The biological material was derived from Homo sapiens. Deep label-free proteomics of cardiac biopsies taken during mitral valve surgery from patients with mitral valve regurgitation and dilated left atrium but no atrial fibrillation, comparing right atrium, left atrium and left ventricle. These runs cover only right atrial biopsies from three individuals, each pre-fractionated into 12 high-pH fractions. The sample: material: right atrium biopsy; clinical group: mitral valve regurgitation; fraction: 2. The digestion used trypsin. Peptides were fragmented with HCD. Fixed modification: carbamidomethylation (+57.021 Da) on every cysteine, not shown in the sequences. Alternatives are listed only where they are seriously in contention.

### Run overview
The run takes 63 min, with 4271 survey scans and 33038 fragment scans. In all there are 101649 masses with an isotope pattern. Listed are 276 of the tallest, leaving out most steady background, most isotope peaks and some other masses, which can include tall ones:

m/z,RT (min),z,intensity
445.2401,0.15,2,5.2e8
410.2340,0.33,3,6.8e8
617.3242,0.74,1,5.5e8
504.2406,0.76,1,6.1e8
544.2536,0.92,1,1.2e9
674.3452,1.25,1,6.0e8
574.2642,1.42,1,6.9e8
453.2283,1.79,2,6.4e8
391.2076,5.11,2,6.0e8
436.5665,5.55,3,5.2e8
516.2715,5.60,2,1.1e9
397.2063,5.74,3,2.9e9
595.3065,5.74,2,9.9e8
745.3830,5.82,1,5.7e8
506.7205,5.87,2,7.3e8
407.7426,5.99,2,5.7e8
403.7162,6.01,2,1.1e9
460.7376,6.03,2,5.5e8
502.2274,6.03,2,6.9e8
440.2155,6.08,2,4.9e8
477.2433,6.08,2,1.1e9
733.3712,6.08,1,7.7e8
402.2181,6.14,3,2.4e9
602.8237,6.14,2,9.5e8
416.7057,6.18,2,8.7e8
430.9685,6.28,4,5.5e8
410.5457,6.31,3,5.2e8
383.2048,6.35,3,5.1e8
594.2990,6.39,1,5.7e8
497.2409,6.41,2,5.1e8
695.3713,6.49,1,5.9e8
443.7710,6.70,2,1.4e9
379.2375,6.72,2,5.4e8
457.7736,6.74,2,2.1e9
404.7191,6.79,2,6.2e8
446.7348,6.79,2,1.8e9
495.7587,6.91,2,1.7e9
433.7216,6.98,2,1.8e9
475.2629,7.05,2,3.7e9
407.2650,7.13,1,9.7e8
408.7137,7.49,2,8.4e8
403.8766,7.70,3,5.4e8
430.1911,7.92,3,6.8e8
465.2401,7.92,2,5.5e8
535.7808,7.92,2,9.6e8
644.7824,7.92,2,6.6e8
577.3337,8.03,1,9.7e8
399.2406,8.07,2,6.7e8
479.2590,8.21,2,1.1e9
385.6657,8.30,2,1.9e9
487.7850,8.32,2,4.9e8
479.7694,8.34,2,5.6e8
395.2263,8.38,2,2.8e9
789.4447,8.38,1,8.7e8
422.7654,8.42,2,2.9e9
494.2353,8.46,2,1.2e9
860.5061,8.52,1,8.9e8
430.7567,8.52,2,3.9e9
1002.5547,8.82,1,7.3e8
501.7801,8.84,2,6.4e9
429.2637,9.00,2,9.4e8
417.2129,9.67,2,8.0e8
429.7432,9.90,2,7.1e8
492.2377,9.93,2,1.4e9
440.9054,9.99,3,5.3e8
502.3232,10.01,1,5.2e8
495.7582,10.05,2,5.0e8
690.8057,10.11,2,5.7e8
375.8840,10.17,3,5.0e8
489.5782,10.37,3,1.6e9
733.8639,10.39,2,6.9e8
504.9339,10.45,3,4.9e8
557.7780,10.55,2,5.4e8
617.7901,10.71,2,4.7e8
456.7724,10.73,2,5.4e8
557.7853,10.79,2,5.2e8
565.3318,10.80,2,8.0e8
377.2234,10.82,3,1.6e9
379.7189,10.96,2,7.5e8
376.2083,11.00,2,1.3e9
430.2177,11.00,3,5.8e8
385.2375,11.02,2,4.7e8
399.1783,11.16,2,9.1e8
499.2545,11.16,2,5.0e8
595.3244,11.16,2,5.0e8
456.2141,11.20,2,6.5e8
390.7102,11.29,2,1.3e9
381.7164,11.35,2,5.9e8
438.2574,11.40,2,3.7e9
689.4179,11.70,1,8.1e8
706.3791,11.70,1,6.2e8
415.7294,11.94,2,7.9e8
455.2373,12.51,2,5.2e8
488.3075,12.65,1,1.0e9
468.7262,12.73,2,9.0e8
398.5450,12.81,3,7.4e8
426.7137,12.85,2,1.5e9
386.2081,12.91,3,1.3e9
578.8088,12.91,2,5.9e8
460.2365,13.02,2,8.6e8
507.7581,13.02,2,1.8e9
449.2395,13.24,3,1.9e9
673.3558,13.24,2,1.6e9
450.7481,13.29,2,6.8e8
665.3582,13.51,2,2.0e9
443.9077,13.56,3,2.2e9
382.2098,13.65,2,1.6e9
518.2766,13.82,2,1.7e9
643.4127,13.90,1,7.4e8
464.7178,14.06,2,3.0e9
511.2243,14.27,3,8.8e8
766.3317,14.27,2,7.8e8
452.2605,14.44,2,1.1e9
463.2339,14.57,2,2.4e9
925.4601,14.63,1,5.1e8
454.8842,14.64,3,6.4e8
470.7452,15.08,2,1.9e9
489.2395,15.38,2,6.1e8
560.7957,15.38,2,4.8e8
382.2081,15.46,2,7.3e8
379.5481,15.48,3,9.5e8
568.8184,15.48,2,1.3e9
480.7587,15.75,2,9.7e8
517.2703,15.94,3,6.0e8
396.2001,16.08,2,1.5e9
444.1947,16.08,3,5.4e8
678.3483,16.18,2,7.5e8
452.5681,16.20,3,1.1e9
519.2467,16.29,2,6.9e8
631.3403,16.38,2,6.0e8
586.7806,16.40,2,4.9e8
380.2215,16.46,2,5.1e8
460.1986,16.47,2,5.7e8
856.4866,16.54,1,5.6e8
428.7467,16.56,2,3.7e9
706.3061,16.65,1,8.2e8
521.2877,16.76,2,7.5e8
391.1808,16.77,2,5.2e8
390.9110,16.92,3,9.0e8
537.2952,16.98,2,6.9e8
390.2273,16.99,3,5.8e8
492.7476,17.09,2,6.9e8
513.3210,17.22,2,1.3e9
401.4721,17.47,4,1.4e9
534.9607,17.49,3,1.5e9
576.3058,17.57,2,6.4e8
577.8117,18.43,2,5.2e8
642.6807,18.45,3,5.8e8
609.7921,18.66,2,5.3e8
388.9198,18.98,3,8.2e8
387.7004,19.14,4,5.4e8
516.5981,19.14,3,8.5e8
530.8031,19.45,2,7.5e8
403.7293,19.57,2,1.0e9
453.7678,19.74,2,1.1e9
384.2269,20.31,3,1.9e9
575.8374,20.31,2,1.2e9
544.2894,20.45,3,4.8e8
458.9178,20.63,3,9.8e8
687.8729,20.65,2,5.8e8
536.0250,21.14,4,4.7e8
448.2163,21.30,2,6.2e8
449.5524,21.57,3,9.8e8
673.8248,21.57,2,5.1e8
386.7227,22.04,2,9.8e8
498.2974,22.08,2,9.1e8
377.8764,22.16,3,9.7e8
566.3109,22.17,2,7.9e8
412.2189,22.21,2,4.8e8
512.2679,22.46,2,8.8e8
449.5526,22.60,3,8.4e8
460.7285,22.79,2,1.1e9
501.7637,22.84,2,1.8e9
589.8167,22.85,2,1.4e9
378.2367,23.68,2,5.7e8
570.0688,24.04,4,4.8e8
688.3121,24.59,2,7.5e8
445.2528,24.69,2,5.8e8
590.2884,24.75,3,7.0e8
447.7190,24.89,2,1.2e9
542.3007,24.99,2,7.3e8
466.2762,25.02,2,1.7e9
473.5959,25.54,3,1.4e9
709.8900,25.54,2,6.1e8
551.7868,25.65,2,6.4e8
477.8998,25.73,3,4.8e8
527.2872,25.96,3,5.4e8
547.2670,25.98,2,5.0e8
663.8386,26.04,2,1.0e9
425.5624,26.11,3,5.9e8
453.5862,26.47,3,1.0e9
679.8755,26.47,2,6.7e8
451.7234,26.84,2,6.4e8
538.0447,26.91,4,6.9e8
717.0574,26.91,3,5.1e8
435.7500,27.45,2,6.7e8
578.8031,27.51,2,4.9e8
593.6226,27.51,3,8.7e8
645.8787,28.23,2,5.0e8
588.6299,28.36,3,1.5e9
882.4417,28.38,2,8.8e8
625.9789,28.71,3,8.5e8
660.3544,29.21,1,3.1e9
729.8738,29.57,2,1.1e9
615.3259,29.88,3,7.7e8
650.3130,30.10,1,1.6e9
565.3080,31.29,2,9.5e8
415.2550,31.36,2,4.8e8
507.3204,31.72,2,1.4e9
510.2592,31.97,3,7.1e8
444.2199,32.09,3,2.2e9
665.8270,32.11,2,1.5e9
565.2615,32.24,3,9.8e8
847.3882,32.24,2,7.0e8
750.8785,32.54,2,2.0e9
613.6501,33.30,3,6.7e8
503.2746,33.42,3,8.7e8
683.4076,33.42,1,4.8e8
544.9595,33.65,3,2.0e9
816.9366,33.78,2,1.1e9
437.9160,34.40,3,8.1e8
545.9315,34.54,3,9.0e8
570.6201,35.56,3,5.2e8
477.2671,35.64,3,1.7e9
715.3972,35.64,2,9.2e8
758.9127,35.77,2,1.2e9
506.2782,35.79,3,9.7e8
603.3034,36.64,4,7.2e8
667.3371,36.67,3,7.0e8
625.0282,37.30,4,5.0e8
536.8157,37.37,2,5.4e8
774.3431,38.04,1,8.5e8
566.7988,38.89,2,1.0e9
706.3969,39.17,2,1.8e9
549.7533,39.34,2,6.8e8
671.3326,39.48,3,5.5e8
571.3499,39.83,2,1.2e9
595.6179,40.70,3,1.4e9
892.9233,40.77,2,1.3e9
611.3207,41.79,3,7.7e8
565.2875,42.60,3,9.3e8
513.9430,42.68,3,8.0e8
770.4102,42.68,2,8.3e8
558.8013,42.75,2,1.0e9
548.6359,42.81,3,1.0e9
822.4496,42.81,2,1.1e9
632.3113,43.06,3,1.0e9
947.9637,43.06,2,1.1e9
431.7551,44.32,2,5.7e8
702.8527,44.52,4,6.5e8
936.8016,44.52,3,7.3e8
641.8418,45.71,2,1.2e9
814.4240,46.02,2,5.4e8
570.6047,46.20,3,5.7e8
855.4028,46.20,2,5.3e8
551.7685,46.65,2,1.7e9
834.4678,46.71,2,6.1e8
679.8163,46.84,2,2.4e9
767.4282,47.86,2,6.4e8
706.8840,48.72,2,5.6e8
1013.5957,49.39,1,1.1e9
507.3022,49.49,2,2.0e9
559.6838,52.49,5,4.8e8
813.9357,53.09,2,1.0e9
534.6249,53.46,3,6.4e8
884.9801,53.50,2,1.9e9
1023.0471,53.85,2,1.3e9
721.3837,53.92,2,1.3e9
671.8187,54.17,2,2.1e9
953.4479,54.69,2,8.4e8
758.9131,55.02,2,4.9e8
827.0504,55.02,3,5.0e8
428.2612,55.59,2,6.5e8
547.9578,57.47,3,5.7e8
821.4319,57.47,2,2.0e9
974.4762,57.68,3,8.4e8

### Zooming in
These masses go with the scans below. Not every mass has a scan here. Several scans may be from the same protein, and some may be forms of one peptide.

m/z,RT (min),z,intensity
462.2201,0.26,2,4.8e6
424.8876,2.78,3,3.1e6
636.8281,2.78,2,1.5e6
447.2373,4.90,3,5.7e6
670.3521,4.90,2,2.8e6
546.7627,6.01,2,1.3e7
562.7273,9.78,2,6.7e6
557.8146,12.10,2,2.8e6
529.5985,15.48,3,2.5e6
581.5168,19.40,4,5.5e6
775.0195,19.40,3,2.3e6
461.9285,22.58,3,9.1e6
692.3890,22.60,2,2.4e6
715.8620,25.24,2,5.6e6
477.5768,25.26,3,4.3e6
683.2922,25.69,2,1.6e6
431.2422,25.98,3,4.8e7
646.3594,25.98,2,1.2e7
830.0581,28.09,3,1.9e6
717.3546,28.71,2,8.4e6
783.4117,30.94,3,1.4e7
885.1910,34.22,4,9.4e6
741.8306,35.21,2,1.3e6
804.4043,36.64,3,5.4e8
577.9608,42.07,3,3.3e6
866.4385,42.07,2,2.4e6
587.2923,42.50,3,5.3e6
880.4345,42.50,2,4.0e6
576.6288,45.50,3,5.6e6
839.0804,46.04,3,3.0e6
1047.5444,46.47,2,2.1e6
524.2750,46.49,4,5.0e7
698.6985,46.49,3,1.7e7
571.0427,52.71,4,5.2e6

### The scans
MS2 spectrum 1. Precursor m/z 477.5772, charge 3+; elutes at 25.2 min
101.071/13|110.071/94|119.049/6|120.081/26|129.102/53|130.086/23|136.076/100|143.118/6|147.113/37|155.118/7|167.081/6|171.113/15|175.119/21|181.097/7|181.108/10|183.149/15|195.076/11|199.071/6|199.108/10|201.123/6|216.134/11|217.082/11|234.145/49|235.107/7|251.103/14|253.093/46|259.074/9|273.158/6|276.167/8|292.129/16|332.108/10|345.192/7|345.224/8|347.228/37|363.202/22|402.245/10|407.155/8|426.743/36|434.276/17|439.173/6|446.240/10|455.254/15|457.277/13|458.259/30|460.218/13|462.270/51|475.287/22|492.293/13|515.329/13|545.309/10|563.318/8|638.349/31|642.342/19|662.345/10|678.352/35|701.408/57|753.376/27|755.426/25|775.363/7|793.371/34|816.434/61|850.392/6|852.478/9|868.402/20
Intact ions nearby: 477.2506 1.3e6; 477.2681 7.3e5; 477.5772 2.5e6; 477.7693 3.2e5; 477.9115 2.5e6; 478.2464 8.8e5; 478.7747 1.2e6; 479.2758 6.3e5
Marked peaks: 147.113 = y1 +K | 234.145 = y2 +S | 347.228 = y3 +L | 475.287 = y4 +Q | 638.349 = y5 +Y | 753.376 = y6 +D | 868.402 = y7 +D | 363.202 = b3 +KYA | 462.270 = b4 +V | 563.318 = b5 +T | 793.371 = b7 +DD | 129.102 = y1-H2O | 130.086 = y1-NH3 | 216.134 = y2-H2O | 457.277 = y4-H2O | 458.259 = y4-NH3 | 850.392 = y7-H2O | 345.192 = b3-H2O | 545.309 = b5-H2O | 273.158 = b5-H2O 2+ | 775.363 = b7-H2O | 434.276 = a4 | 143.118 = int(AV-CO) | 171.113 = int(AV) | 199.071 = int(TD-H2O) | 201.123 = int(VT) | 217.082 = int(TD) | 235.107 = int(YA) | 292.129 = int(YQ) | 332.108 = int(TDD) | 407.155 = int(DYQ) | 101.071 = imm Q | 136.076 = imm Y
Proposed sequence: KYAVTDDYQLSK
How sure: near certain
Other candidates: none

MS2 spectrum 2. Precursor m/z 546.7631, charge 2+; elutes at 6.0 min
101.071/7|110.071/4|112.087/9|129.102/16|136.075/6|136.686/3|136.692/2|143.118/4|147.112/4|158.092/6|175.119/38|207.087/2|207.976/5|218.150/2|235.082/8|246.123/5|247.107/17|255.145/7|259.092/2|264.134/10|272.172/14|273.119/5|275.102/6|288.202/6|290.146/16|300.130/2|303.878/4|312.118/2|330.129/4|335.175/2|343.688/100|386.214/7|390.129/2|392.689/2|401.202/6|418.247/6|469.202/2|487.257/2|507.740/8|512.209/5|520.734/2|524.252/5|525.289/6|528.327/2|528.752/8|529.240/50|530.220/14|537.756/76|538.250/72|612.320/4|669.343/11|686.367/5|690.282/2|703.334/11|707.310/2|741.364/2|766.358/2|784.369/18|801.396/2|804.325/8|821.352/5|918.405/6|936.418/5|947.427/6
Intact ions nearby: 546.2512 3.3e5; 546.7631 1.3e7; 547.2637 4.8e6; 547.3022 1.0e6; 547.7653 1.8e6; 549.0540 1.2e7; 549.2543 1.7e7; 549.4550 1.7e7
Marked peaks: 175.119 = y1 +R | 272.172 = y2 +P | 386.214 = y3 +N | 686.367 = y6 +GSR | 343.688 = y6 2+ | 801.396 = y7 +D | 401.202 = y7 2+ | 707.310 = b6 | 821.352 = b7 +N | 918.405 = b8 +P | 158.092 = y1-NH3 | 255.145 = y2-NH3 | 525.289 = y4-NH3 | 612.320 = y5-NH3 | 669.343 = y6-NH3 | 335.175 = y6-NH3 2+ | 784.369 = y7-NH3 | 392.689 = y7-NH3 2+ | 947.427 = y8-NH3 | 275.102 = b2-NH3 | 390.129 = b3-NH3 | 690.282 = b6-NH3 | 804.325 = b7-NH3 | 101.071 = a1 | 264.134 = a2 | 537.756 = p-H2O 2+ | 538.250 = p-NH3 2+ | 112.087 = imm R-NH3 | 136.075 = imm Y
Proposed sequence: QYDGSRNPR
How sure: near certain
Other candidates: none

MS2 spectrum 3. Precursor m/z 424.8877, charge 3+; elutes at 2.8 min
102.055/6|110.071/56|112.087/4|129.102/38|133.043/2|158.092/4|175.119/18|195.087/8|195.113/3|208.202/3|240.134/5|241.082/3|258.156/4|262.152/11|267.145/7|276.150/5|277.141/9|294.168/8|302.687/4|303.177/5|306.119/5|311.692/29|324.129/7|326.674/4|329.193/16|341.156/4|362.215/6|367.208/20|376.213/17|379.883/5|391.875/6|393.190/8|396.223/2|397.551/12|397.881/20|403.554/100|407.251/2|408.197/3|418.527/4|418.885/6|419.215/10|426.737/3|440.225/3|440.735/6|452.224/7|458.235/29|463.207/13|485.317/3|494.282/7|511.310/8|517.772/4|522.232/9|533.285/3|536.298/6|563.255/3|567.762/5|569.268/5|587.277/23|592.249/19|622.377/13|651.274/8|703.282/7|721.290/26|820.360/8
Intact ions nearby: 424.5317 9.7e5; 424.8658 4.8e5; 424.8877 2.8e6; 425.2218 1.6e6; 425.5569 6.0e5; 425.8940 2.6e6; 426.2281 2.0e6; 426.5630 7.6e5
Marked peaks: 175.119 = y1 +R | 393.190 = y3 +AM[Oxidation] | 522.232 = y4 +E | 651.274 = y5 +E | 294.168 = b2 +HR | 407.251 = b3 +I | 494.282 = b4 +S | 622.377 = b5 +K | 311.692 = b5 2+ | 376.213 = b6 2+ +E | 440.735 = b7 2+ +E | 158.092 = y1-NH3 | 258.156 = y2-CH4SO | 329.193 = y3-CH4SO | 458.235 = y4-CH4SO | 587.277 = y5-CH4SO | 277.141 = b2-NH3 | 302.687 = b5-H2O 2+ | 303.177 = b5-NH3 2+ | 367.208 = b6-H2O 2+ | 403.554 = p-CH4SO 3+ | 418.885 = p-H2O 3+ | 419.215 = p-NH3 3+ | 485.317 = int(RISK) | 102.055 = imm E | 110.071 = imm H | 112.087 = imm R-NH3
Proposed sequence: HRISKEEAM[Oxidation]R
How sure: near certain
Other candidates: none

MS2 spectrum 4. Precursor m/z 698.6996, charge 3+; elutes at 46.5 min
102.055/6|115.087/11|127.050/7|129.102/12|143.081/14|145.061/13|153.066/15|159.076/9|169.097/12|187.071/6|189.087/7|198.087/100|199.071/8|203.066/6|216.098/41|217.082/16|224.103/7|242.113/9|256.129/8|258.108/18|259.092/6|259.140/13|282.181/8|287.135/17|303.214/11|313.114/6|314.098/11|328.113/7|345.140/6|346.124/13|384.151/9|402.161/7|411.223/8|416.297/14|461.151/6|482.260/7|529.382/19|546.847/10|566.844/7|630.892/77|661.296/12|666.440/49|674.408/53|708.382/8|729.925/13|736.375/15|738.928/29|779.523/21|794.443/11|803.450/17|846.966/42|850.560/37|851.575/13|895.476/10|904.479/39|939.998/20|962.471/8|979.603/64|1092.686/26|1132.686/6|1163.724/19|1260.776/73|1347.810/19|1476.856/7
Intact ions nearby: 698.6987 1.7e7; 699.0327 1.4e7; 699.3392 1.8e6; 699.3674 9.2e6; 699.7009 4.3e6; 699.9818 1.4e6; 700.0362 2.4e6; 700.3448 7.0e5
Marked peaks: 303.214 = y2 +RK | 416.297 = y3 +L | 529.382 = y4 +L | 666.440 = y5 +H | 779.523 = y6 +I | 850.560 = y7 +A | 979.603 = y8 +E | 1092.686 = y9 +I | 546.847 = y9 2+ | 1163.724 = y10 +A | 1260.776 = y11 +P | 630.892 = y11 2+ | 1347.810 = y12 +S | 674.408 = y12 2+ | 1476.856 = y13 +E | 738.928 = y13 2+ | 803.450 = y14 2+ +E | 846.966 = y15 2+ +S | 904.479 = y16 2+ +D | 939.998 = y17 2+ +A | 145.061 = b2 +GS | 216.098 = b3 +A | 287.135 = b4 +A | 402.161 = b5 +D | 129.102 = y1-H2O | 729.925 = y13-H2O 2+ | 794.443 = y14-H2O 2+ | 895.476 = y16-H2O 2+ | 127.050 = b2-H2O | 198.087 = b3-H2O | 384.151 = b5-H2O | 259.140 = a4 | 115.087 = int(AA-CO) | 143.081 = int(AA) | 159.076 = int(SA) | 169.097 = int(PA) | 187.071 = int(AD) | 189.087 = int(SE-CO) | 199.071 = int(SE-H2O) | 203.066 = int(DS) | 217.082 = int(SE) | 256.129 = int(SPA) | 258.108 = int(AAD) | 259.092 = int(EE) | 282.181 = int(PAI) | 328.113 = int(SEE-H2O) | 345.140 = int(SAAD) | 346.124 = int(SEE) | 411.223 = int(PAIE) | 461.151 = int(DSEE) | 482.260 = int(PAIEA) | 102.055 = imm E
Proposed sequence: GSAADSEESPAIEAIHLLRK
How sure: near certain
Other candidates: none

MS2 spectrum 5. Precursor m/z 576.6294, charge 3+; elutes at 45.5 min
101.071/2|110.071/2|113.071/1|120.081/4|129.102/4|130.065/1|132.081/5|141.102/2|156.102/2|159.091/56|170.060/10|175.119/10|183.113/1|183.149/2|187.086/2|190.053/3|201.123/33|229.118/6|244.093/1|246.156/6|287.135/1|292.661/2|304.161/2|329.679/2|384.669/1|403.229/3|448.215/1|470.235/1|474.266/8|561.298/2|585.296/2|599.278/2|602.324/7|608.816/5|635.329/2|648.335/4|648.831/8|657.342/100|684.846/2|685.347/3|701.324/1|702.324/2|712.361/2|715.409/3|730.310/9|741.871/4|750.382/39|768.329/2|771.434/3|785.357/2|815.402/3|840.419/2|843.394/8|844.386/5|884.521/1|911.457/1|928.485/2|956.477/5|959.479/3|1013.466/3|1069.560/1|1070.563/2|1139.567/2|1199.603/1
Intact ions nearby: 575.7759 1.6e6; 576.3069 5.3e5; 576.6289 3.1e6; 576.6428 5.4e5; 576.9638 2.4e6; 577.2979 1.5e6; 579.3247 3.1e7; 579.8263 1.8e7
Marked peaks: 175.119 = y1 +R | 304.161 = y2 +E | 403.229 = y3 +V | 474.266 = y4 +A | 602.324 = y5 +Q | 715.409 = y6 +I | 959.479 = y8 +DE | 608.816 = y10 2+ +TR | 657.342 = y11 2+ +P | 750.382 = y12 2+ +W | 229.118 = b2 +DI | 1013.466 = b8 | 287.135 = y2-NH3 | 585.296 = y5-NH3 | 292.661 = y5-H2O 2+ | 1199.603 = y10-NH3 | 648.335 = y11-H2O 2+ | 648.831 = y11-NH3 2+ | 741.871 = y12-NH3 2+ | 201.123 = a2 | 470.235 = int(PTRD) | 599.278 = int(PTRDE) | 712.361 = int(PTRDEI) | 101.071 = imm Q | 159.091 = imm W
Proposed sequence: DIWPTRDEIQAVER
How sure: near certain
Other candidates: none
Probable co-eluting peptide: RDDGTGQLLLPLSDAR, charge 3, m/z 576.31; its peaks: 246.156 = y2 | 448.215 = y4 | 561.298 = y5 | 730.310 = b7 | 771.434 = y7 | 843.394 = b8 | 884.521 = y8 | 956.477 = b9 | 1069.560 = b10

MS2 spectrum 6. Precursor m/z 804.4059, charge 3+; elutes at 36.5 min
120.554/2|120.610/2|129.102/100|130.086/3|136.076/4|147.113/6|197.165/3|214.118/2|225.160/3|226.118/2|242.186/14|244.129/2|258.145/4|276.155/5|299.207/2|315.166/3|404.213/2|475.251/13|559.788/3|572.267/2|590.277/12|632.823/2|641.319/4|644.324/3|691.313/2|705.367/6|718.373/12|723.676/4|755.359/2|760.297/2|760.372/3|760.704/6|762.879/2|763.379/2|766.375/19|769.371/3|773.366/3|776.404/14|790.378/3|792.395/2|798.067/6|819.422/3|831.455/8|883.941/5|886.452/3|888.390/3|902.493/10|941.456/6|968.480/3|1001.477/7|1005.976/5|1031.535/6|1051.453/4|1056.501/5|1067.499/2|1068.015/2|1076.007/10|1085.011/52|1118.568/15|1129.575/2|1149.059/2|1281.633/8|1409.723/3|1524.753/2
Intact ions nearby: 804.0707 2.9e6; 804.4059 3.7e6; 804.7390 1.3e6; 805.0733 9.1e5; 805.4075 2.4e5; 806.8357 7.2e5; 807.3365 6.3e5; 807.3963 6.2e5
Marked peaks: none made
Proposed sequence: unknown

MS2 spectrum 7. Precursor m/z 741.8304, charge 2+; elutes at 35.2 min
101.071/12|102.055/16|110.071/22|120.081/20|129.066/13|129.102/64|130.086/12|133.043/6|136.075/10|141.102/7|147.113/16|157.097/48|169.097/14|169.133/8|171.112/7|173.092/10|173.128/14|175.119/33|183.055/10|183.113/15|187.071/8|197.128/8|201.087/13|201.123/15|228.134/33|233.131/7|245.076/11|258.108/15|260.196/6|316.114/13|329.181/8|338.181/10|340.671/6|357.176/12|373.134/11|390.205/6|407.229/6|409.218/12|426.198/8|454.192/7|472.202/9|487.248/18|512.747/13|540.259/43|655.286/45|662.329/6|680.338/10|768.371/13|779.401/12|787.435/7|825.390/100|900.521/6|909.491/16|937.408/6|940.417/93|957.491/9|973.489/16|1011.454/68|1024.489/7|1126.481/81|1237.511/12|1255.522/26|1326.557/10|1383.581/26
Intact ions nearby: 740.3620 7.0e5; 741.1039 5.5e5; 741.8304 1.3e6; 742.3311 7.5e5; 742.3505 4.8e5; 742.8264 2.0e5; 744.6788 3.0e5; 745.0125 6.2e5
Marked peaks: 175.119 = y1 +R | 338.181 = y2 +Y | 409.218 = y3 +A | 540.259 = y4 +M | 655.286 = y5 +D | 768.371 = y6 +I | 825.390 = y7 +G | 940.417 = y8 +D | 1011.454 = y9 +A | 1126.481 = y10 +D | 1255.522 = y11 +E | 1326.557 = y12 +A | 1383.581 = y13 +G | 157.097 = b2 +VG | 228.134 = b3 +A | 357.176 = b4 +E | 472.202 = b5 +D | 1237.511 = y11-H2O | 454.192 = b5-H2O | 129.102 = a2 | 329.181 = a4 | 101.071 = int(GA-CO) | 129.066 = int(GA) | 171.112 = int(GI) | 173.092 = int(AE-CO) | 187.071 = int(DA) | 201.087 = int(AE) | 245.076 = int(ED) | 258.108 = int(GAE) | 316.114 = int(AED) | 373.134 = int(GAED) | 102.055 = imm E | 136.075 = imm Y
Proposed sequence: VGAEDADGIDMAYR
How sure: near certain
Other candidates: none

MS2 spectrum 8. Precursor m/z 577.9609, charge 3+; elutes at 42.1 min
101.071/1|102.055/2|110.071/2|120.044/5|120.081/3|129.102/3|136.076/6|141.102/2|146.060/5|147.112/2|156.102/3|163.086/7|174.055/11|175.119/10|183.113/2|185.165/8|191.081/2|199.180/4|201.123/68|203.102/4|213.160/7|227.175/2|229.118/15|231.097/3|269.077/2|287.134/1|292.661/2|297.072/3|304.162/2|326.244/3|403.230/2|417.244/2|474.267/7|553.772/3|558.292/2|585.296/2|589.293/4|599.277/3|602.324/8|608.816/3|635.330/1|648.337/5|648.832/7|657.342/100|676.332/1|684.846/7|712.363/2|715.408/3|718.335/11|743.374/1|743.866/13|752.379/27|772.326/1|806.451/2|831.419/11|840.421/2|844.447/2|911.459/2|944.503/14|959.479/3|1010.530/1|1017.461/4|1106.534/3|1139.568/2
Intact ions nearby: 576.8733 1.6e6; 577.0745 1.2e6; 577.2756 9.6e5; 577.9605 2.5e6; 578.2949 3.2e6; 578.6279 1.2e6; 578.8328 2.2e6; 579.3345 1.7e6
Compared with scan 5, the neutral mass is about 3.99 Da heavier. Recurring here: scan 5's y2, y3, y4, y5, y6, y8, y10 2+ and y11 2+. Moved by the same mass, divided by the ion's charge: that scan's b8 to 1017.461, y12 2+ to 752.379.
Marked peaks: 175.119 = y1 +R | 304.162 = y2 +E | 403.230 = y3 +V | 474.267 = y4 +A | 602.324 = y5 +Q | 715.408 = y6 +I | 844.447 = y7 +E | 959.479 = y8 +D | 558.292 = y9 2+ +R | 608.816 = y10 2+ +T | 657.342 = y11 2+ +P | 752.379 = y12 2+ +W[Trp->Kynurenin] | 229.118 = b2 +DI | 1017.461 = b8 | 287.134 = y2-NH3 | 585.296 = y5-NH3 | 292.661 = y5-H2O 2+ | 648.337 = y11-H2O 2+ | 648.832 = y11-NH3 2+ | 743.374 = y12-H2O 2+ | 743.866 = y12-NH3 2+ | 599.277 = b5-H2O | 201.123 = a2 | 712.363 = int(PTRDEI) | 101.071 = imm Q | 102.055 = imm E
Proposed sequence: DIW[Trp->Kynurenin]PTRDEIQAVER
How sure: very likely
Other candidates: none

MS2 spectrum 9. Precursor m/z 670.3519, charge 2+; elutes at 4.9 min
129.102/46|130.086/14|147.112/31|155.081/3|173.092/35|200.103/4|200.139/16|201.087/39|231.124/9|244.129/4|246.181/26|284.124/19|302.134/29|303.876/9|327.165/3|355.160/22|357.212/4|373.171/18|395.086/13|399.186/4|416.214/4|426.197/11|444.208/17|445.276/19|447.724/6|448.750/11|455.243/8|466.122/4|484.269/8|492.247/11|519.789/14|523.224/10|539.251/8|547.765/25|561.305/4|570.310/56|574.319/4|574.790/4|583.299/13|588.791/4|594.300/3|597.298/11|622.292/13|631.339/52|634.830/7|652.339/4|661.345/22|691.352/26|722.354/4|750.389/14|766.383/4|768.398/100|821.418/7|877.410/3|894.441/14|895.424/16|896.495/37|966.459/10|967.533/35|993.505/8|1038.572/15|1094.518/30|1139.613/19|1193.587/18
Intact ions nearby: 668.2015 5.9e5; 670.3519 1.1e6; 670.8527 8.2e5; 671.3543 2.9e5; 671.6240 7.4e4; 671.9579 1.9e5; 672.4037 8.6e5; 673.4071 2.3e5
Marked peaks: 147.112 = y1 +K | 246.181 = y2 +V | 445.276 = y4 +AQ | 574.319 = y5 +E | 631.339 = y6 +G | 768.398 = y7 +H | 896.495 = y8 +K | 448.750 = y8 2+ | 967.533 = y9 +A | 484.269 = y9 2+ | 1038.572 = y10 +A | 519.789 = y10 2+ | 1139.613 = y11 +T | 570.310 = y11 2+ | 634.830 = y12 2+ +E | 201.087 = b2 +AE | 302.134 = b3 +T | 373.171 = b4 +A | 444.208 = b5 +A | 766.383 = b8 +KHG | 895.424 = b9 +E | 966.459 = b10 +A | 1094.518 = b11 +Q | 547.765 = b11 2+ | 1193.587 = b12 +V | 597.298 = b12 2+ | 129.102 = y1-H2O | 130.086 = y1-NH3 | 357.212 = y3-NH3 | 750.389 = y7-H2O | 561.305 = y11-H2O 2+ | 284.124 = b3-H2O | 355.160 = b4-H2O | 426.197 = b5-H2O | 691.352 = b7-H2O | 877.410 = b9-H2O | 539.251 = b11-NH3 2+ | 173.092 = a2 | 416.214 = a5 | 661.345 = p-H2O 2+ | 200.103 = int(AQ) | 200.139 = int(AK) | 244.129 = int(TAA)
Proposed sequence: AETAAKHGEAQVK
How sure: near certain
Other candidates: none

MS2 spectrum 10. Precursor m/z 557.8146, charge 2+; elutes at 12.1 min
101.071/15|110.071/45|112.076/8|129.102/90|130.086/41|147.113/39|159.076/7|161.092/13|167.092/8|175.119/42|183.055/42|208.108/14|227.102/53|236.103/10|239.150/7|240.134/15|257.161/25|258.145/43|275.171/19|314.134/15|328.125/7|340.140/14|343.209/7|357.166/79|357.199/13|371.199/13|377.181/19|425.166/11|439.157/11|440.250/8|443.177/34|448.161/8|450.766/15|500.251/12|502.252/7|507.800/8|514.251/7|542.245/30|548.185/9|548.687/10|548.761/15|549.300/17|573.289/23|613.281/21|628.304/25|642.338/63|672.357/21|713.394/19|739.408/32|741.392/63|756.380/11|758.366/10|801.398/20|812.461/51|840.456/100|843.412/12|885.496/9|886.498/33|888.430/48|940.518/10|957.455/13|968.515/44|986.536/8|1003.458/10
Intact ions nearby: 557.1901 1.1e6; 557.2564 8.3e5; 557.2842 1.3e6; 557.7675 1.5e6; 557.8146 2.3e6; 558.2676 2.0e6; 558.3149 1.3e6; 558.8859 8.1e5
Marked peaks: 147.113 = y1 +K | 275.171 = y2 +Q | 450.766 = y7 2+ | 628.304 = b5 | 741.392 = b6 +L | 840.456 = b7 +V | 968.515 = b8 +Q | 129.102 = y1-H2O | 130.086 = y1-NH3 | 257.161 = y2-H2O | 258.145 = y2-NH3 | 343.209 = a3 | 713.394 = a6 | 812.461 = a7 | 940.518 = a8 | 549.300 = p-NH3 2+ | 101.071 = imm Q
Proposed sequence: VDREQLVQK
How sure: near certain
Other candidates: none

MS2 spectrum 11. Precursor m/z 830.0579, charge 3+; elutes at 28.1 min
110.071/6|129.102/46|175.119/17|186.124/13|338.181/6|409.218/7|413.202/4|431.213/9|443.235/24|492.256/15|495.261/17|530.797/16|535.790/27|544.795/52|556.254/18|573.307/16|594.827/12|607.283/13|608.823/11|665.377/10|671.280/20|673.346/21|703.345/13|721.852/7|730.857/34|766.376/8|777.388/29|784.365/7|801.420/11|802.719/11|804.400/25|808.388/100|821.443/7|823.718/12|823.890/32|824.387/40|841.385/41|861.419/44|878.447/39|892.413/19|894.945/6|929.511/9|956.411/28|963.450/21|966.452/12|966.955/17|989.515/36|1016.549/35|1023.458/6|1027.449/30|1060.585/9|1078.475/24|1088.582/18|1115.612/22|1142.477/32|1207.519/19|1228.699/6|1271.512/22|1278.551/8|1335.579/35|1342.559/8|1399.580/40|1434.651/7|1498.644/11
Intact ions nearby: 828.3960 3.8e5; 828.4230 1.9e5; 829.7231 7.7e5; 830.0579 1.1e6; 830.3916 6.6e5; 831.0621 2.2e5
Marked peaks: 175.119 = y1 +R | 338.181 = y2 +Y | 409.218 = y3 +A | 556.254 = y4 +M[Oxidation] | 671.280 = y5 +D | 784.365 = y6 +I | 841.385 = y7 +G | 956.411 = y8 +D | 1027.449 = y9 +A | 1142.477 = y10 +D | 1271.512 = y11 +E | 1342.559 = y12 +A | 1399.580 = y13 +G | 1498.644 = y14 +V | 443.235 = b5 | 703.345 = b7 +PY | 804.400 = b8 +T | 861.419 = b9 +G | 431.213 = b9 2+ | 989.515 = b10 +K | 495.261 = b10 2+ | 1088.582 = b11 +V | 544.795 = b11 2+ | 573.307 = b12 2+ +G | 608.823 = b13 2+ +A | 673.346 = b14 2+ +E | 730.857 = b15 2+ +D | 766.376 = b16 2+ +A | 823.890 = b17 2+ +D | 966.452 = b20 2+ +GID | 492.256 = y4-CH4SO | 607.283 = y5-CH4SO | 777.388 = y7-CH4SO | 892.413 = y8-CH4SO | 963.450 = y9-CH4SO | 1078.475 = y10-CH4SO | 1207.519 = y11-CH4SO | 1278.551 = y12-CH4SO | 1335.579 = y13-CH4SO | 1434.651 = y14-CH4SO | 535.790 = b11-H2O 2+ | 721.852 = b15-H2O 2+ | 1060.585 = a11 | 808.388 = p-CH4SO 3+ | 823.718 = p-H2O 3+ | 186.124 = int(GK) | 824.387 = b17 2+ isotope | 966.955 = b20 2+ isotope
Proposed sequence: GTGARPYTGKVGAEDADGIDM[Oxidation]AYR as its M+1 isotope
How sure: near certain
Other candidates: none

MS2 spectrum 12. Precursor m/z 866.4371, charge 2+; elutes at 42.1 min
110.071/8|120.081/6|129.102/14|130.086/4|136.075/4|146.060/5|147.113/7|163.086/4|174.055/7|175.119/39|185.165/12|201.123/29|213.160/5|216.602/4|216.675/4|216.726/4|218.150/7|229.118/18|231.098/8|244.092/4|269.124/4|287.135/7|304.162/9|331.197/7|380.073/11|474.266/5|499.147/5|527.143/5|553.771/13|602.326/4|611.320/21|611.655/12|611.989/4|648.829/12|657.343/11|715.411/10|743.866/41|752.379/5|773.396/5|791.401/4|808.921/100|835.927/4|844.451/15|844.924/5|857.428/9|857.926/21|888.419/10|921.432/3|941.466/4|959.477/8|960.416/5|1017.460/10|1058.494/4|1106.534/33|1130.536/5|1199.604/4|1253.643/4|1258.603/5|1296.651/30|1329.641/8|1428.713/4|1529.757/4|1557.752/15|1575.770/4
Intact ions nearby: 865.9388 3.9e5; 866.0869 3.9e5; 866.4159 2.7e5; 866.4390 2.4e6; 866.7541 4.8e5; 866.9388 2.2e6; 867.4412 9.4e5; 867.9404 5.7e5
The same neutral mass as scan 8, at another charge and at about the same time. Shared peaks include that scan's y2, y4, y5, y6, y7, y8, y11 2+ and y12 2+.
Marked peaks: 175.119 = y1 +R | 304.162 = y2 +E | 474.266 = y4 +AV | 602.326 = y5 +Q | 715.411 = y6 +I | 844.451 = y7 +E | 959.477 = y8 +D | 657.343 = y11 2+ +PTR | 752.379 = y12 2+ +W[Trp->Kynurenin] | 808.921 = y13 2+ +I | 229.118 = b2 +DI | 773.396 = b6 | 888.419 = b7 +D | 1017.460 = b8 +E | 1130.536 = b9 +I | 1258.603 = b10 +Q | 1329.641 = b11 +A | 1428.713 = b12 +V | 1557.752 = b13 +E | 287.135 = y2-NH3 | 941.466 = y8-H2O | 1199.604 = y10-NH3 | 1296.651 = y11-NH3 | 648.829 = y11-NH3 2+ | 743.866 = y12-NH3 2+ | 201.123 = a2 | 1529.757 = a13 | 857.428 = p-H2O 2+ | 857.926 = p-NH3 2+
Proposed sequence: DIW[Trp->Kynurenin]PTRDEIQAVER
How sure: very likely
Other candidates: none

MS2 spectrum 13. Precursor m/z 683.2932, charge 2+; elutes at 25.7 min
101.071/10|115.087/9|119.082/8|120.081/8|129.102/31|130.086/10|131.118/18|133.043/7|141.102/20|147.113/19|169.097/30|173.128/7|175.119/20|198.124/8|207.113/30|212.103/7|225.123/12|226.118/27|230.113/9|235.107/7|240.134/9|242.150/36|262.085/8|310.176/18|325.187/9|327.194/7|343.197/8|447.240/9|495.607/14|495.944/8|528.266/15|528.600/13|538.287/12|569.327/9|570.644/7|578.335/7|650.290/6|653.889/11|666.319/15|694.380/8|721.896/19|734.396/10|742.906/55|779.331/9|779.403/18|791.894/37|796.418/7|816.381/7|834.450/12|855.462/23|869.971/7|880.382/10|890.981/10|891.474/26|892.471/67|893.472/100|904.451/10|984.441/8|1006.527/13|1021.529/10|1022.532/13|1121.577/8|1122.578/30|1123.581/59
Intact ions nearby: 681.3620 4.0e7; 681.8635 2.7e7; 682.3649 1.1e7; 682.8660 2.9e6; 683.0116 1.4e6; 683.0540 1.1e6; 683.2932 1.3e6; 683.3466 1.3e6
Marked peaks: 175.119 = y1 +R | 650.290 = y5 | 779.331 = y6 +E | 880.382 = y7 +T | 225.123 = b2 +[Gln->pyro-Glu]-QL | 816.381 = y7-CH4SO | 207.113 = b2-H2O | 101.071 = imm Q | 133.043 = imm C(cam)
Proposed sequence: [Gln->pyro-Glu]-QLTCTEEM[Oxidation]AQR
How sure: very likely
Other candidates: none

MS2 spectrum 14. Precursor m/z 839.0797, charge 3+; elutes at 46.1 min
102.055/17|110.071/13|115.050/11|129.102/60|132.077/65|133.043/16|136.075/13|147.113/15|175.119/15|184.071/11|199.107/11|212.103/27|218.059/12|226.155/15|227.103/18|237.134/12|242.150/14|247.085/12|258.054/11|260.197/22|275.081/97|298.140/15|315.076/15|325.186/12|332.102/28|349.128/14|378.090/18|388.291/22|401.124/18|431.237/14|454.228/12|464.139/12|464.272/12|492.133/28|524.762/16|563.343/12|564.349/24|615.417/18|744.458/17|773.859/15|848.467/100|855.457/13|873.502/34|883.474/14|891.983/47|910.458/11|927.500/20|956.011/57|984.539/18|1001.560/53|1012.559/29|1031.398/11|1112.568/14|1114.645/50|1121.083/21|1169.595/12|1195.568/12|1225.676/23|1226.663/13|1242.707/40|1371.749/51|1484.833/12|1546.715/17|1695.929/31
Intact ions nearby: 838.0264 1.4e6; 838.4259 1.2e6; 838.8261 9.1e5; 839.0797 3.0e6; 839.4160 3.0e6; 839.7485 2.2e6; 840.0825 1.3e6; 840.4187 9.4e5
Marked peaks: 147.113 = y1 +K | 260.197 = y2 +L | 388.291 = y3 +K | 615.417 = y5 +NL | 744.458 = y6 +E | 873.502 = y7 +E | 1001.560 = y8 +Q | 1114.645 = y9 +L | 1242.707 = y10 +Q | 1371.749 = y11 +E | 1484.833 = y12 +L | 1695.929 = y14 +PN | 848.467 = y14 2+ | 891.983 = y15 2+ +S | 927.500 = y16 2+ +A | 956.011 = y17 2+ +G | 1012.559 = y18 2+ +L | 1121.083 = y20 2+ +GC | 275.081 = b2 +NC | 332.102 = b3 +G | 492.133 = b4 +C | 1031.398 = b10 | 129.102 = y1-H2O | 984.539 = y8-NH3 | 1225.676 = y10-NH3 | 883.474 = y15-NH3 2+ | 1112.568 = y20-NH3 2+ | 258.054 = b2-NH3 | 315.076 = b3-NH3 | 247.085 = a2 | 464.139 = a4 | 212.103 = int(PN) | 218.059 = int(CG) | 242.150 = int(QL) | 325.186 = int(PNL) | 378.090 = int(CGC) | 454.228 = int(PNLE) | 102.055 = imm E | 133.043 = imm C(cam)
Proposed sequence: NCGCLGASPNLEQLQEENLKLK
How sure: near certain
Other candidates: none
Probable co-eluting peptide: ARVHVSEEGTEPEAMLQVLGPKPALPAGTEDTAKEDAANR, charge 5, m/z 837.82; its peaks: 175.119 = y1 | 431.237 = y4 | 464.272 = b4 | 563.343 = b5 | 1195.568 = b11

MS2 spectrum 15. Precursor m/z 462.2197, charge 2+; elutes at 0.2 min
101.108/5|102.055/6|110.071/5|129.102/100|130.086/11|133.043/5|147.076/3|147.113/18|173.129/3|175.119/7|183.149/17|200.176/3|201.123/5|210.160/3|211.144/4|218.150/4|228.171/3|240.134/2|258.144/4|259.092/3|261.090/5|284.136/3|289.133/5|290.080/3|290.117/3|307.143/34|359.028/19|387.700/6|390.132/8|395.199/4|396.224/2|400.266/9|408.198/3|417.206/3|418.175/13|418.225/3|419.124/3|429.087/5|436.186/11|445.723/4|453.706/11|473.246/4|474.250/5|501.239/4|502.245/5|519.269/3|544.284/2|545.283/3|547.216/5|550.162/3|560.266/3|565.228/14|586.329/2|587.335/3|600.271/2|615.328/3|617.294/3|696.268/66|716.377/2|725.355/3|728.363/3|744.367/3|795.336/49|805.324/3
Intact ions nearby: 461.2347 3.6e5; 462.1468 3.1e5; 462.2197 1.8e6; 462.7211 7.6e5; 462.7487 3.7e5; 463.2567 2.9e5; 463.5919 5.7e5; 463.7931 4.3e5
Marked peaks: 147.113 = y1 +K | 307.143 = y2 +C | 436.186 = y3 +E | 565.228 = y4 +E | 696.268 = y5 +M | 795.336 = y6 +V | 228.171 = b2 +KV | 617.294 = b5 +MEE | 129.102 = y1-H2O | 130.086 = y1-NH3 | 289.133 = y2-H2O | 290.117 = y2-NH3 | 418.175 = y3-H2O | 547.216 = y4-H2O | 210.160 = b2-H2O | 211.144 = b2-NH3 | 600.271 = b5-NH3 | 101.108 = a1 | 200.176 = a2 | 453.706 = p-NH3 2+ | 259.092 = int(EE) | 261.090 = int(ME) | 290.080 = int(EC) | 390.132 = int(MEE) | 419.124 = int(EEC) | 550.162 = int(MEEC) | 102.055 = imm E | 133.043 = imm C(cam)
Proposed sequence: KVMEECK
How sure: near certain
Other candidates: none

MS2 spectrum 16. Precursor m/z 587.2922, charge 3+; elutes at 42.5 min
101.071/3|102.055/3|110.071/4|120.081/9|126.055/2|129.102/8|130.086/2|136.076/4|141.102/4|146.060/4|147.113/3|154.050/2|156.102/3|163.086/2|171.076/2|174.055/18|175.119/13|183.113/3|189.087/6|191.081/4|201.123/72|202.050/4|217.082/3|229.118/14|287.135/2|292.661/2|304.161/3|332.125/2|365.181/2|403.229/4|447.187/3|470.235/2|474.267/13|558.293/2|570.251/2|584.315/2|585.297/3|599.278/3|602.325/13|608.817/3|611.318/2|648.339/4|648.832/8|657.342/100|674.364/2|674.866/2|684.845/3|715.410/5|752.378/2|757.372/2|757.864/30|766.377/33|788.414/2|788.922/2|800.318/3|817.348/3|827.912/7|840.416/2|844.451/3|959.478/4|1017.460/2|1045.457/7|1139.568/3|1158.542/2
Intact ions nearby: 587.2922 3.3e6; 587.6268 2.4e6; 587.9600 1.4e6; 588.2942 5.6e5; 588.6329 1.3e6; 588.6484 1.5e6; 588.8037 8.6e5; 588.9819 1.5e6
Relative to scan 5, the neutral mass is about 31.99 Da heavier. Shared peaks include scan 5's y2, y3, y4, y5, y6, y8, y10 2+ and y11 2+. Moved by the same mass, divided by the ion's charge: that scan's b8 to 1045.457, y12 2+ to 766.377.
Marked peaks: 175.119 = y1 +R | 304.161 = y2 +E | 403.229 = y3 +V | 474.267 = y4 +A | 602.325 = y5 +Q | 715.410 = y6 +I | 844.451 = y7 +E | 959.478 = y8 +D | 558.293 = y9 2+ +R | 608.817 = y10 2+ +T | 657.342 = y11 2+ +P | 766.377 = y12 2+ +W[Dioxidation] | 229.118 = b2 +DI | 447.187 = b3 +W[Dioxidation] | 1045.457 = b8 | 1158.542 = b9 +I | 287.135 = y2-NH3 | 584.315 = y5-H2O | 585.297 = y5-NH3 | 292.661 = y5-H2O 2+ | 648.339 = y11-H2O 2+ | 648.832 = y11-NH3 2+ | 757.372 = y12-H2O 2+ | 757.864 = y12-NH3 2+ | 201.123 = a2 | 1017.460 = a8 | 470.235 = int(PTRD) | 599.278 = int(PTRDE) | 101.071 = imm Q | 102.055 = imm E
Proposed sequence: DIW[Dioxidation]PTRDEIQAVER
How sure: very likely
Other candidates: none

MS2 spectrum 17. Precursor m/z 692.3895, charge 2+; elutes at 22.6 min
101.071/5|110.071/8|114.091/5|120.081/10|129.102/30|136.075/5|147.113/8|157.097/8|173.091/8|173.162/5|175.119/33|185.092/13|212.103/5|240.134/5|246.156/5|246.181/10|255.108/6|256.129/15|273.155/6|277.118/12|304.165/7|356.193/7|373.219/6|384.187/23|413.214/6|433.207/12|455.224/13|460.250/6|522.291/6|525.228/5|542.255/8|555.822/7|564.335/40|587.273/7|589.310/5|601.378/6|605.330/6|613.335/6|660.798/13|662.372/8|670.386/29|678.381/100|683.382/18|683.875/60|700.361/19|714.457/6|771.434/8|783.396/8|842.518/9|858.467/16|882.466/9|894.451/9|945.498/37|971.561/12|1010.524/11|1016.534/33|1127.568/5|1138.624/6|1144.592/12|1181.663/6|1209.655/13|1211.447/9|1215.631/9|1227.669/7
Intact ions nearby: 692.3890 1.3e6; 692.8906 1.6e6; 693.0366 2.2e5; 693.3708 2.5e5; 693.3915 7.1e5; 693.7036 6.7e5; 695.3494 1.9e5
Marked peaks: 175.119 = y1 +R | 246.156 = y2 +A | 601.378 = y5 +VQK | 714.457 = y6 +L | 842.518 = y7 +Q | 971.561 = y8 +E | 564.335 = y9 2+ +R | 413.214 = b3 +[Acetyl]-VDR | 542.255 = b4 +E | 783.396 = b6 +QL | 882.466 = b7 +V | 1010.524 = b8 +Q | 1138.624 = b9 +K | 1209.655 = b10 +A | 605.330 = b10 2+ | 555.822 = y9-NH3 2+ | 613.335 = y10-NH3 2+ | 525.228 = b4-NH3 | 114.091 = a1 | 1181.663 = a10 | 683.382 = p-H2O 2+ | 683.875 = p-NH3 2+ | 101.071 = imm Q
Proposed sequence: [Acetyl]-VDREQLVQKAR
How sure: near certain
Other candidates: none

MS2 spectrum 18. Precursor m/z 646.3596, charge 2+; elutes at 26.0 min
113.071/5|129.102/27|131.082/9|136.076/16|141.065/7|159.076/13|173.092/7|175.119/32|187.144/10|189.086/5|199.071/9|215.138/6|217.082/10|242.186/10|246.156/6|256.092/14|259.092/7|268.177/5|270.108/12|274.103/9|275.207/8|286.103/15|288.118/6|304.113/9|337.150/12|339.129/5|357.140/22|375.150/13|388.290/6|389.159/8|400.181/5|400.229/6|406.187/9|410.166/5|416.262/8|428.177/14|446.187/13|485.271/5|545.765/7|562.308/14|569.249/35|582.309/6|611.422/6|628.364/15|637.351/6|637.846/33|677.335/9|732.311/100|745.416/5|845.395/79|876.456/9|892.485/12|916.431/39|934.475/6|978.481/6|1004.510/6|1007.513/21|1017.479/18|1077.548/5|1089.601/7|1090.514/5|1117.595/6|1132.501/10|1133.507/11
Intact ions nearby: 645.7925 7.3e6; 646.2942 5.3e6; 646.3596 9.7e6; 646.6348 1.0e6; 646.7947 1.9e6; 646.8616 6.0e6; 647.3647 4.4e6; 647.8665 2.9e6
Marked peaks: 175.119 = y1 +R | 416.262 = y3 +QL | 745.416 = y6 +SLE | 892.485 = y7 +F | 1007.513 = y8 +D | 582.309 = y9 2+ +R | 400.229 = b3 +KRD | 876.456 = b7 | 1004.510 = b8 +Q | 1117.595 = b9 +L | 268.177 = b2-NH3 | 1089.601 = a9 | 637.351 = p-H2O 2+ | 637.846 = p-NH3 2+
Proposed sequence: KRDFSLEQLR
How sure: near certain
Other candidates: none

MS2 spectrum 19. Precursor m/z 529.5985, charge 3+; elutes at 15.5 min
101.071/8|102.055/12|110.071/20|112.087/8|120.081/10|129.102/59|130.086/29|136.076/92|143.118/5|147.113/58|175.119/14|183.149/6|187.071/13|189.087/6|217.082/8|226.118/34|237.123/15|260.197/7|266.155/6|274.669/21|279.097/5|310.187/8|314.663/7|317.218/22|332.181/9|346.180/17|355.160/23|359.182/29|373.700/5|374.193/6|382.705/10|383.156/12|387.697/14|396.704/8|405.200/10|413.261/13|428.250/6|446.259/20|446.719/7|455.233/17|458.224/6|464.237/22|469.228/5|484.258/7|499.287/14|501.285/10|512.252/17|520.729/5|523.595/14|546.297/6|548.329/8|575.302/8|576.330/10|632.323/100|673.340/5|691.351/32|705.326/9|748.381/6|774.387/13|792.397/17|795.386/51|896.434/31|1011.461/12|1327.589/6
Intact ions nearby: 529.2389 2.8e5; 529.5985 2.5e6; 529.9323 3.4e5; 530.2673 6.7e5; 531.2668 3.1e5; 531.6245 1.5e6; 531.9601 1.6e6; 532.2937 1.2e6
Marked peaks: 147.113 = y1 +K | 260.197 = y2 +L | 317.218 = y3 +G | 446.259 = y4 +E | 575.302 = y5 +E | 632.323 = y6 +G | 795.386 = y7 +Y | 896.434 = y8 +T | 1011.461 = y9 +D | 413.261 = b3 +RKQ | 576.330 = b4 +Y | 691.351 = b5 +D | 346.180 = b5 2+ | 792.397 = b6 +T | 396.704 = b6 2+ | 1327.589 = b11 | 129.102 = y1-H2O | 130.086 = y1-NH3 | 428.250 = y4-H2O | 673.340 = b5-H2O | 774.387 = b6-H2O | 387.697 = b6-H2O 2+ | 469.228 = b7-H2O 2+ | 548.329 = a4 | 523.595 = p-H2O 3+ | 187.071 = int(GE) | 189.087 = int(DT-CO) | 217.082 = int(DT) | 279.097 = int(YD) | 101.071 = imm Q | 102.055 = imm E | 112.087 = imm R-NH3 | 136.076 = imm Y
Proposed sequence: RKQYDTYGEEGLK
How sure: near certain
Other candidates: none

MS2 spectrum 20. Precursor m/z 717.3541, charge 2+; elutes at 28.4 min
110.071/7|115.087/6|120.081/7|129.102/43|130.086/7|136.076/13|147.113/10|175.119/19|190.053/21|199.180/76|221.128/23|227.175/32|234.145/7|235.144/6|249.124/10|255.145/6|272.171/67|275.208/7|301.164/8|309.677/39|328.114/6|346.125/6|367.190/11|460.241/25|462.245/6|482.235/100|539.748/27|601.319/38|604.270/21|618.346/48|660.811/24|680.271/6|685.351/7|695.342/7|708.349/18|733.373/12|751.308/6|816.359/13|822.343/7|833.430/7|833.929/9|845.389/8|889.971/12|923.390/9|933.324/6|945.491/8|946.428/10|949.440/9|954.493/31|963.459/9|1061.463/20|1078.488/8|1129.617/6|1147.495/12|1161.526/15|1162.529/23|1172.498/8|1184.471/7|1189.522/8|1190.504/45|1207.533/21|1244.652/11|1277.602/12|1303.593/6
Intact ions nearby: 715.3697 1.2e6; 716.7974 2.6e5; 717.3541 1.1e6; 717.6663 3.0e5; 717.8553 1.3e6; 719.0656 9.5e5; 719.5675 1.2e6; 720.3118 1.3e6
Marked peaks: 147.113 = y1 +K | 275.208 = y2 +K | 1129.617 = y11 | 1244.652 = y12 +D | 190.053 = b1 +[Acetyl]-M[Oxidation] | 933.324 = b9 | 129.102 = y1-H2O | 130.086 = y1-NH3 | 685.351 = p-CH4SO 2+ | 708.349 = p-H2O 2+
Proposed sequence: [Acetyl]-M[Oxidation]DGGDDGNLIIKK
How sure: long shot
Other candidates: none

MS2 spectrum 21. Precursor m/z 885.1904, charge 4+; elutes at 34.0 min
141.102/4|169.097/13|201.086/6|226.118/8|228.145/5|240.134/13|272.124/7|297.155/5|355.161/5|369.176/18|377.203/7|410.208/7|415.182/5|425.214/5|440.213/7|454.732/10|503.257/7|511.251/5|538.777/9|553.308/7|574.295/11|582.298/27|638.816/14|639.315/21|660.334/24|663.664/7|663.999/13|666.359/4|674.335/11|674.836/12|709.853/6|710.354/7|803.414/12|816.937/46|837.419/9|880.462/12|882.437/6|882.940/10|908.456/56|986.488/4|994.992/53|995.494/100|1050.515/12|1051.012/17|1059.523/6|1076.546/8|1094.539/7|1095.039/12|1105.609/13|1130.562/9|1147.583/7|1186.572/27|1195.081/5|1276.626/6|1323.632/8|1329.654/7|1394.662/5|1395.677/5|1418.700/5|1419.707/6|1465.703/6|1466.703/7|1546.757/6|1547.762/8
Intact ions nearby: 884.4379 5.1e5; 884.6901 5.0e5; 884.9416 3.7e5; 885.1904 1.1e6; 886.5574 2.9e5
Marked peaks: none made
Proposed sequence: no peptide assigned

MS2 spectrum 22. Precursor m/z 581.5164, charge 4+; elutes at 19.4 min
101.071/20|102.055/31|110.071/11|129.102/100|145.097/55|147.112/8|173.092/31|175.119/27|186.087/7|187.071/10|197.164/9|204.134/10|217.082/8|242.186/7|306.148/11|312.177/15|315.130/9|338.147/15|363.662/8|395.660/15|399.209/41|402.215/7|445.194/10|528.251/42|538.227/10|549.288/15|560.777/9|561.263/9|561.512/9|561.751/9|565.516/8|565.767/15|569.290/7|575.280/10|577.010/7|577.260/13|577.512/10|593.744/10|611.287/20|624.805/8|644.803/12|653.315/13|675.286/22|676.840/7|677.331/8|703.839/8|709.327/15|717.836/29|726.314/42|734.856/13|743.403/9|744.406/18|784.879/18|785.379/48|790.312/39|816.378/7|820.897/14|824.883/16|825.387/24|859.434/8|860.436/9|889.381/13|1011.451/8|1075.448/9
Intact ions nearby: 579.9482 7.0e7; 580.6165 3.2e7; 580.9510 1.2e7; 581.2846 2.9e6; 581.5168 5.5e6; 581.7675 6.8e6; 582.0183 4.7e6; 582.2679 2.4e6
Marked peaks: 175.119 = y1 +R | 312.177 = y2 +H | 399.209 = y3 +S | 528.251 = y4 +E | 675.286 = y5 +M[Oxidation] | 338.147 = y5 2+ | 790.312 = y6 +D | 395.660 = y6 2+ | 889.381 = y7 +V | 445.194 = y7 2+ | 1075.448 = y9 +GE | 538.227 = y9 2+ | 242.186 = b2 +KL | 402.215 = b3 +C | 549.288 = b4 +F | 560.777 = b9 2+ | 624.805 = b10 2+ +Q | 653.315 = b11 2+ +G | 717.836 = b12 2+ +E | 824.883 = b14 2+ +VD | 611.287 = y5-CH4SO | 306.148 = y5-CH4SO 2+ | 726.314 = y6-CH4SO | 363.662 = y6-CH4SO 2+ | 825.387 = y7-CH4SO | 1011.451 = y9-CH4SO | 593.744 = y10-NH3 2+ | 644.803 = b11-NH3 2+ | 709.327 = b12-NH3 2+ | 816.378 = b14-NH3 2+ | 565.516 = p-CH4SO 4+ | 577.010 = p-H2O 4+ | 577.260 = p-NH3 4+ | 186.087 = int(NA) | 187.071 = int(GE) | 217.082 = int(ES) | 315.130 = int(ENA) | 101.071 = imm Q | 102.055 = imm E | 110.071 = imm H | 565.767 = p-CH4SO 4+ isotope | 577.512 = p-NH3 4+ isotope
Proposed sequence: KLCFKENAEQGEVDM[Oxidation]ESHR
How sure: near certain
Other candidates: none

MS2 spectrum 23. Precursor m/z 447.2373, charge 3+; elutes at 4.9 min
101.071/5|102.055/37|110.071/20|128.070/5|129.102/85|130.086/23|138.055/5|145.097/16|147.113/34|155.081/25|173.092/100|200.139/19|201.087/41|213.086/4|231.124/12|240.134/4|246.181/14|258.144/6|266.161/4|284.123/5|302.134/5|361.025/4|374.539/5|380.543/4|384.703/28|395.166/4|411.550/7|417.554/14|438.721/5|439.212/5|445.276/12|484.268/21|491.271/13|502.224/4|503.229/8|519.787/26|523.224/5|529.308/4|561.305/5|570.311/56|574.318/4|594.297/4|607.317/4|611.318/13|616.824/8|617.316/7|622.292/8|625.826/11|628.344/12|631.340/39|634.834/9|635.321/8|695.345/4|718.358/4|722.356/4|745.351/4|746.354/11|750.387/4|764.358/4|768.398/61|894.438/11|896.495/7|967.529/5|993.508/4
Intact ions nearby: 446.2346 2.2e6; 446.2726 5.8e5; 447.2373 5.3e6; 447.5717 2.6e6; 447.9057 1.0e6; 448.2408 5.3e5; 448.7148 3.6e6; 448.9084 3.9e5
Same neutral mass as scan 9, in a different charge state and at about the same time. Shared peaks include scan 9's y6, y7, y8, y9, y9 2+, y10 2+, y11 2+ and y12 2+.
Marked peaks: 147.113 = y1 +K | 246.181 = y2 +V | 445.276 = y4 +AQ | 574.318 = y5 +E | 631.340 = y6 +G | 768.398 = y7 +H | 384.703 = y7 2+ | 896.495 = y8 +K | 967.529 = y9 +A | 484.268 = y9 2+ | 519.787 = y10 2+ +A | 570.311 = y11 2+ +T | 380.543 = y11 3+ | 634.834 = y12 2+ +E | 201.087 = b2 +AE | 302.134 = b3 +T | 129.102 = y1-H2O | 130.086 = y1-NH3 | 750.387 = y7-H2O | 561.305 = y11-H2O 2+ | 625.826 = y12-H2O 2+ | 284.123 = b3-H2O | 439.212 = b9-H2O 2+ | 173.092 = a2 | 200.139 = int(AK) | 266.161 = int(KH) | 395.166 = int(HGEA) | 101.071 = imm Q | 102.055 = imm E | 110.071 = imm H
Proposed sequence: AETAAKHGEAQVK
How sure: near certain
Other candidates: none

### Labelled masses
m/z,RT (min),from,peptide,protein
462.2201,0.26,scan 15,KVMEECK,VAPB
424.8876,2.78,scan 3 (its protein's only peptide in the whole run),HRISKEEAM[Oxidation]R,RPL11 (rests on one peptide)
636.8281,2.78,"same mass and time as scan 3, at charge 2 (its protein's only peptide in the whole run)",HRISKEEAM[Oxidation]R,RPL11 (rests on one peptide)
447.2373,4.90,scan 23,AETAAKHGEAQVK,PGAM1 (or a close relative)
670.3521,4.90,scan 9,AETAAKHGEAQVK,PGAM1 (or a close relative)
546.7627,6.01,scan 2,QYDGSRNPR,PGRMC2
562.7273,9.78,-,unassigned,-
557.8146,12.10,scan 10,VDREQLVQK,YWHAG
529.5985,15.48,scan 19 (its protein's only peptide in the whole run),RKQYDTYGEEGLK,DNAJB11 (rests on one peptide)
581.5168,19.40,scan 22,KLCFKENAEQGEVDM[Oxidation]ESHR,CD99
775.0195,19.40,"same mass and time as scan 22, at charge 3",KLCFKENAEQGEVDM[Oxidation]ESHR,CD99
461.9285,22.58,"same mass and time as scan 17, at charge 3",[Acetyl]-VDREQLVQKAR,YWHAG
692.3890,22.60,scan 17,[Acetyl]-VDREQLVQKAR,YWHAG
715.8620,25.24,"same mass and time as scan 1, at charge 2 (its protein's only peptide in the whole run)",KYAVTDDYQLSK,MAPKAPK3 (rests on one peptide)
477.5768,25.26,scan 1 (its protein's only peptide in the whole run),KYAVTDDYQLSK,MAPKAPK3 (rests on one peptide)
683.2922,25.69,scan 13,[Gln->pyro-Glu]-QLTCTEEM[Oxidation]AQR,NHERF2
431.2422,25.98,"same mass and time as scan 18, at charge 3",KRDFSLEQLR,PGRMC2
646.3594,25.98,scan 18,KRDFSLEQLR,PGRMC2
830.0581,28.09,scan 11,GTGARPYTGKVGAEDADGIDM[Oxidation]AYR as its M+1 isotope,AARS1
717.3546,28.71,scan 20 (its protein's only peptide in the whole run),[Acetyl]-M[Oxidation]DGGDDGNLIIKK (only a guess),"PSME3IP1, if the peptide is right (rests on one peptide)"
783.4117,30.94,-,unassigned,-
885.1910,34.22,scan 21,unassigned,-
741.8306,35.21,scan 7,VGAEDADGIDMAYR,AARS1
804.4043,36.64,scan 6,unassigned,-
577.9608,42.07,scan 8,DIW[Trp->Kynurenin]PTRDEIQAVER,ACO1
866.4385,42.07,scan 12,DIW[Trp->Kynurenin]PTRDEIQAVER,ACO1
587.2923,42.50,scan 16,DIW[Dioxidation]PTRDEIQAVER,ACO1
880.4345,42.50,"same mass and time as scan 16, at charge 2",DIW[Dioxidation]PTRDEIQAVER,ACO1
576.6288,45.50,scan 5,DIWPTRDEIQAVER,ACO1
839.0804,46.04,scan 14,NCGCLGASPNLEQLQEENLKLK,RARS1
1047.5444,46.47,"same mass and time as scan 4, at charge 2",GSAADSEESPAIEAIHLLRK,ALAD
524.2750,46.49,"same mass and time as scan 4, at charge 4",GSAADSEESPAIEAIHLLRK,ALAD
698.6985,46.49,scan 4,GSAADSEESPAIEAIHLLRK,ALAD
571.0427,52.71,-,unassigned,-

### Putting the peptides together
- Scans 2 and 18: 2 peptides of Membrane-associated progesterone receptor component 2 (PGRMC2, O15173). These scans cover residues 100-118 of its 223 residues.
- Scans 7 and 11: 2 peptides of Alanine--tRNA ligase, cytoplasmic (AARS1, P49588). These scans cover residues 273-296 of its 968 residues.
- Scans 10 and 17: 2 peptides of 14-3-3 protein gamma (YWHAG, P61981). These scans cover residues 2-12 of its 247 residues.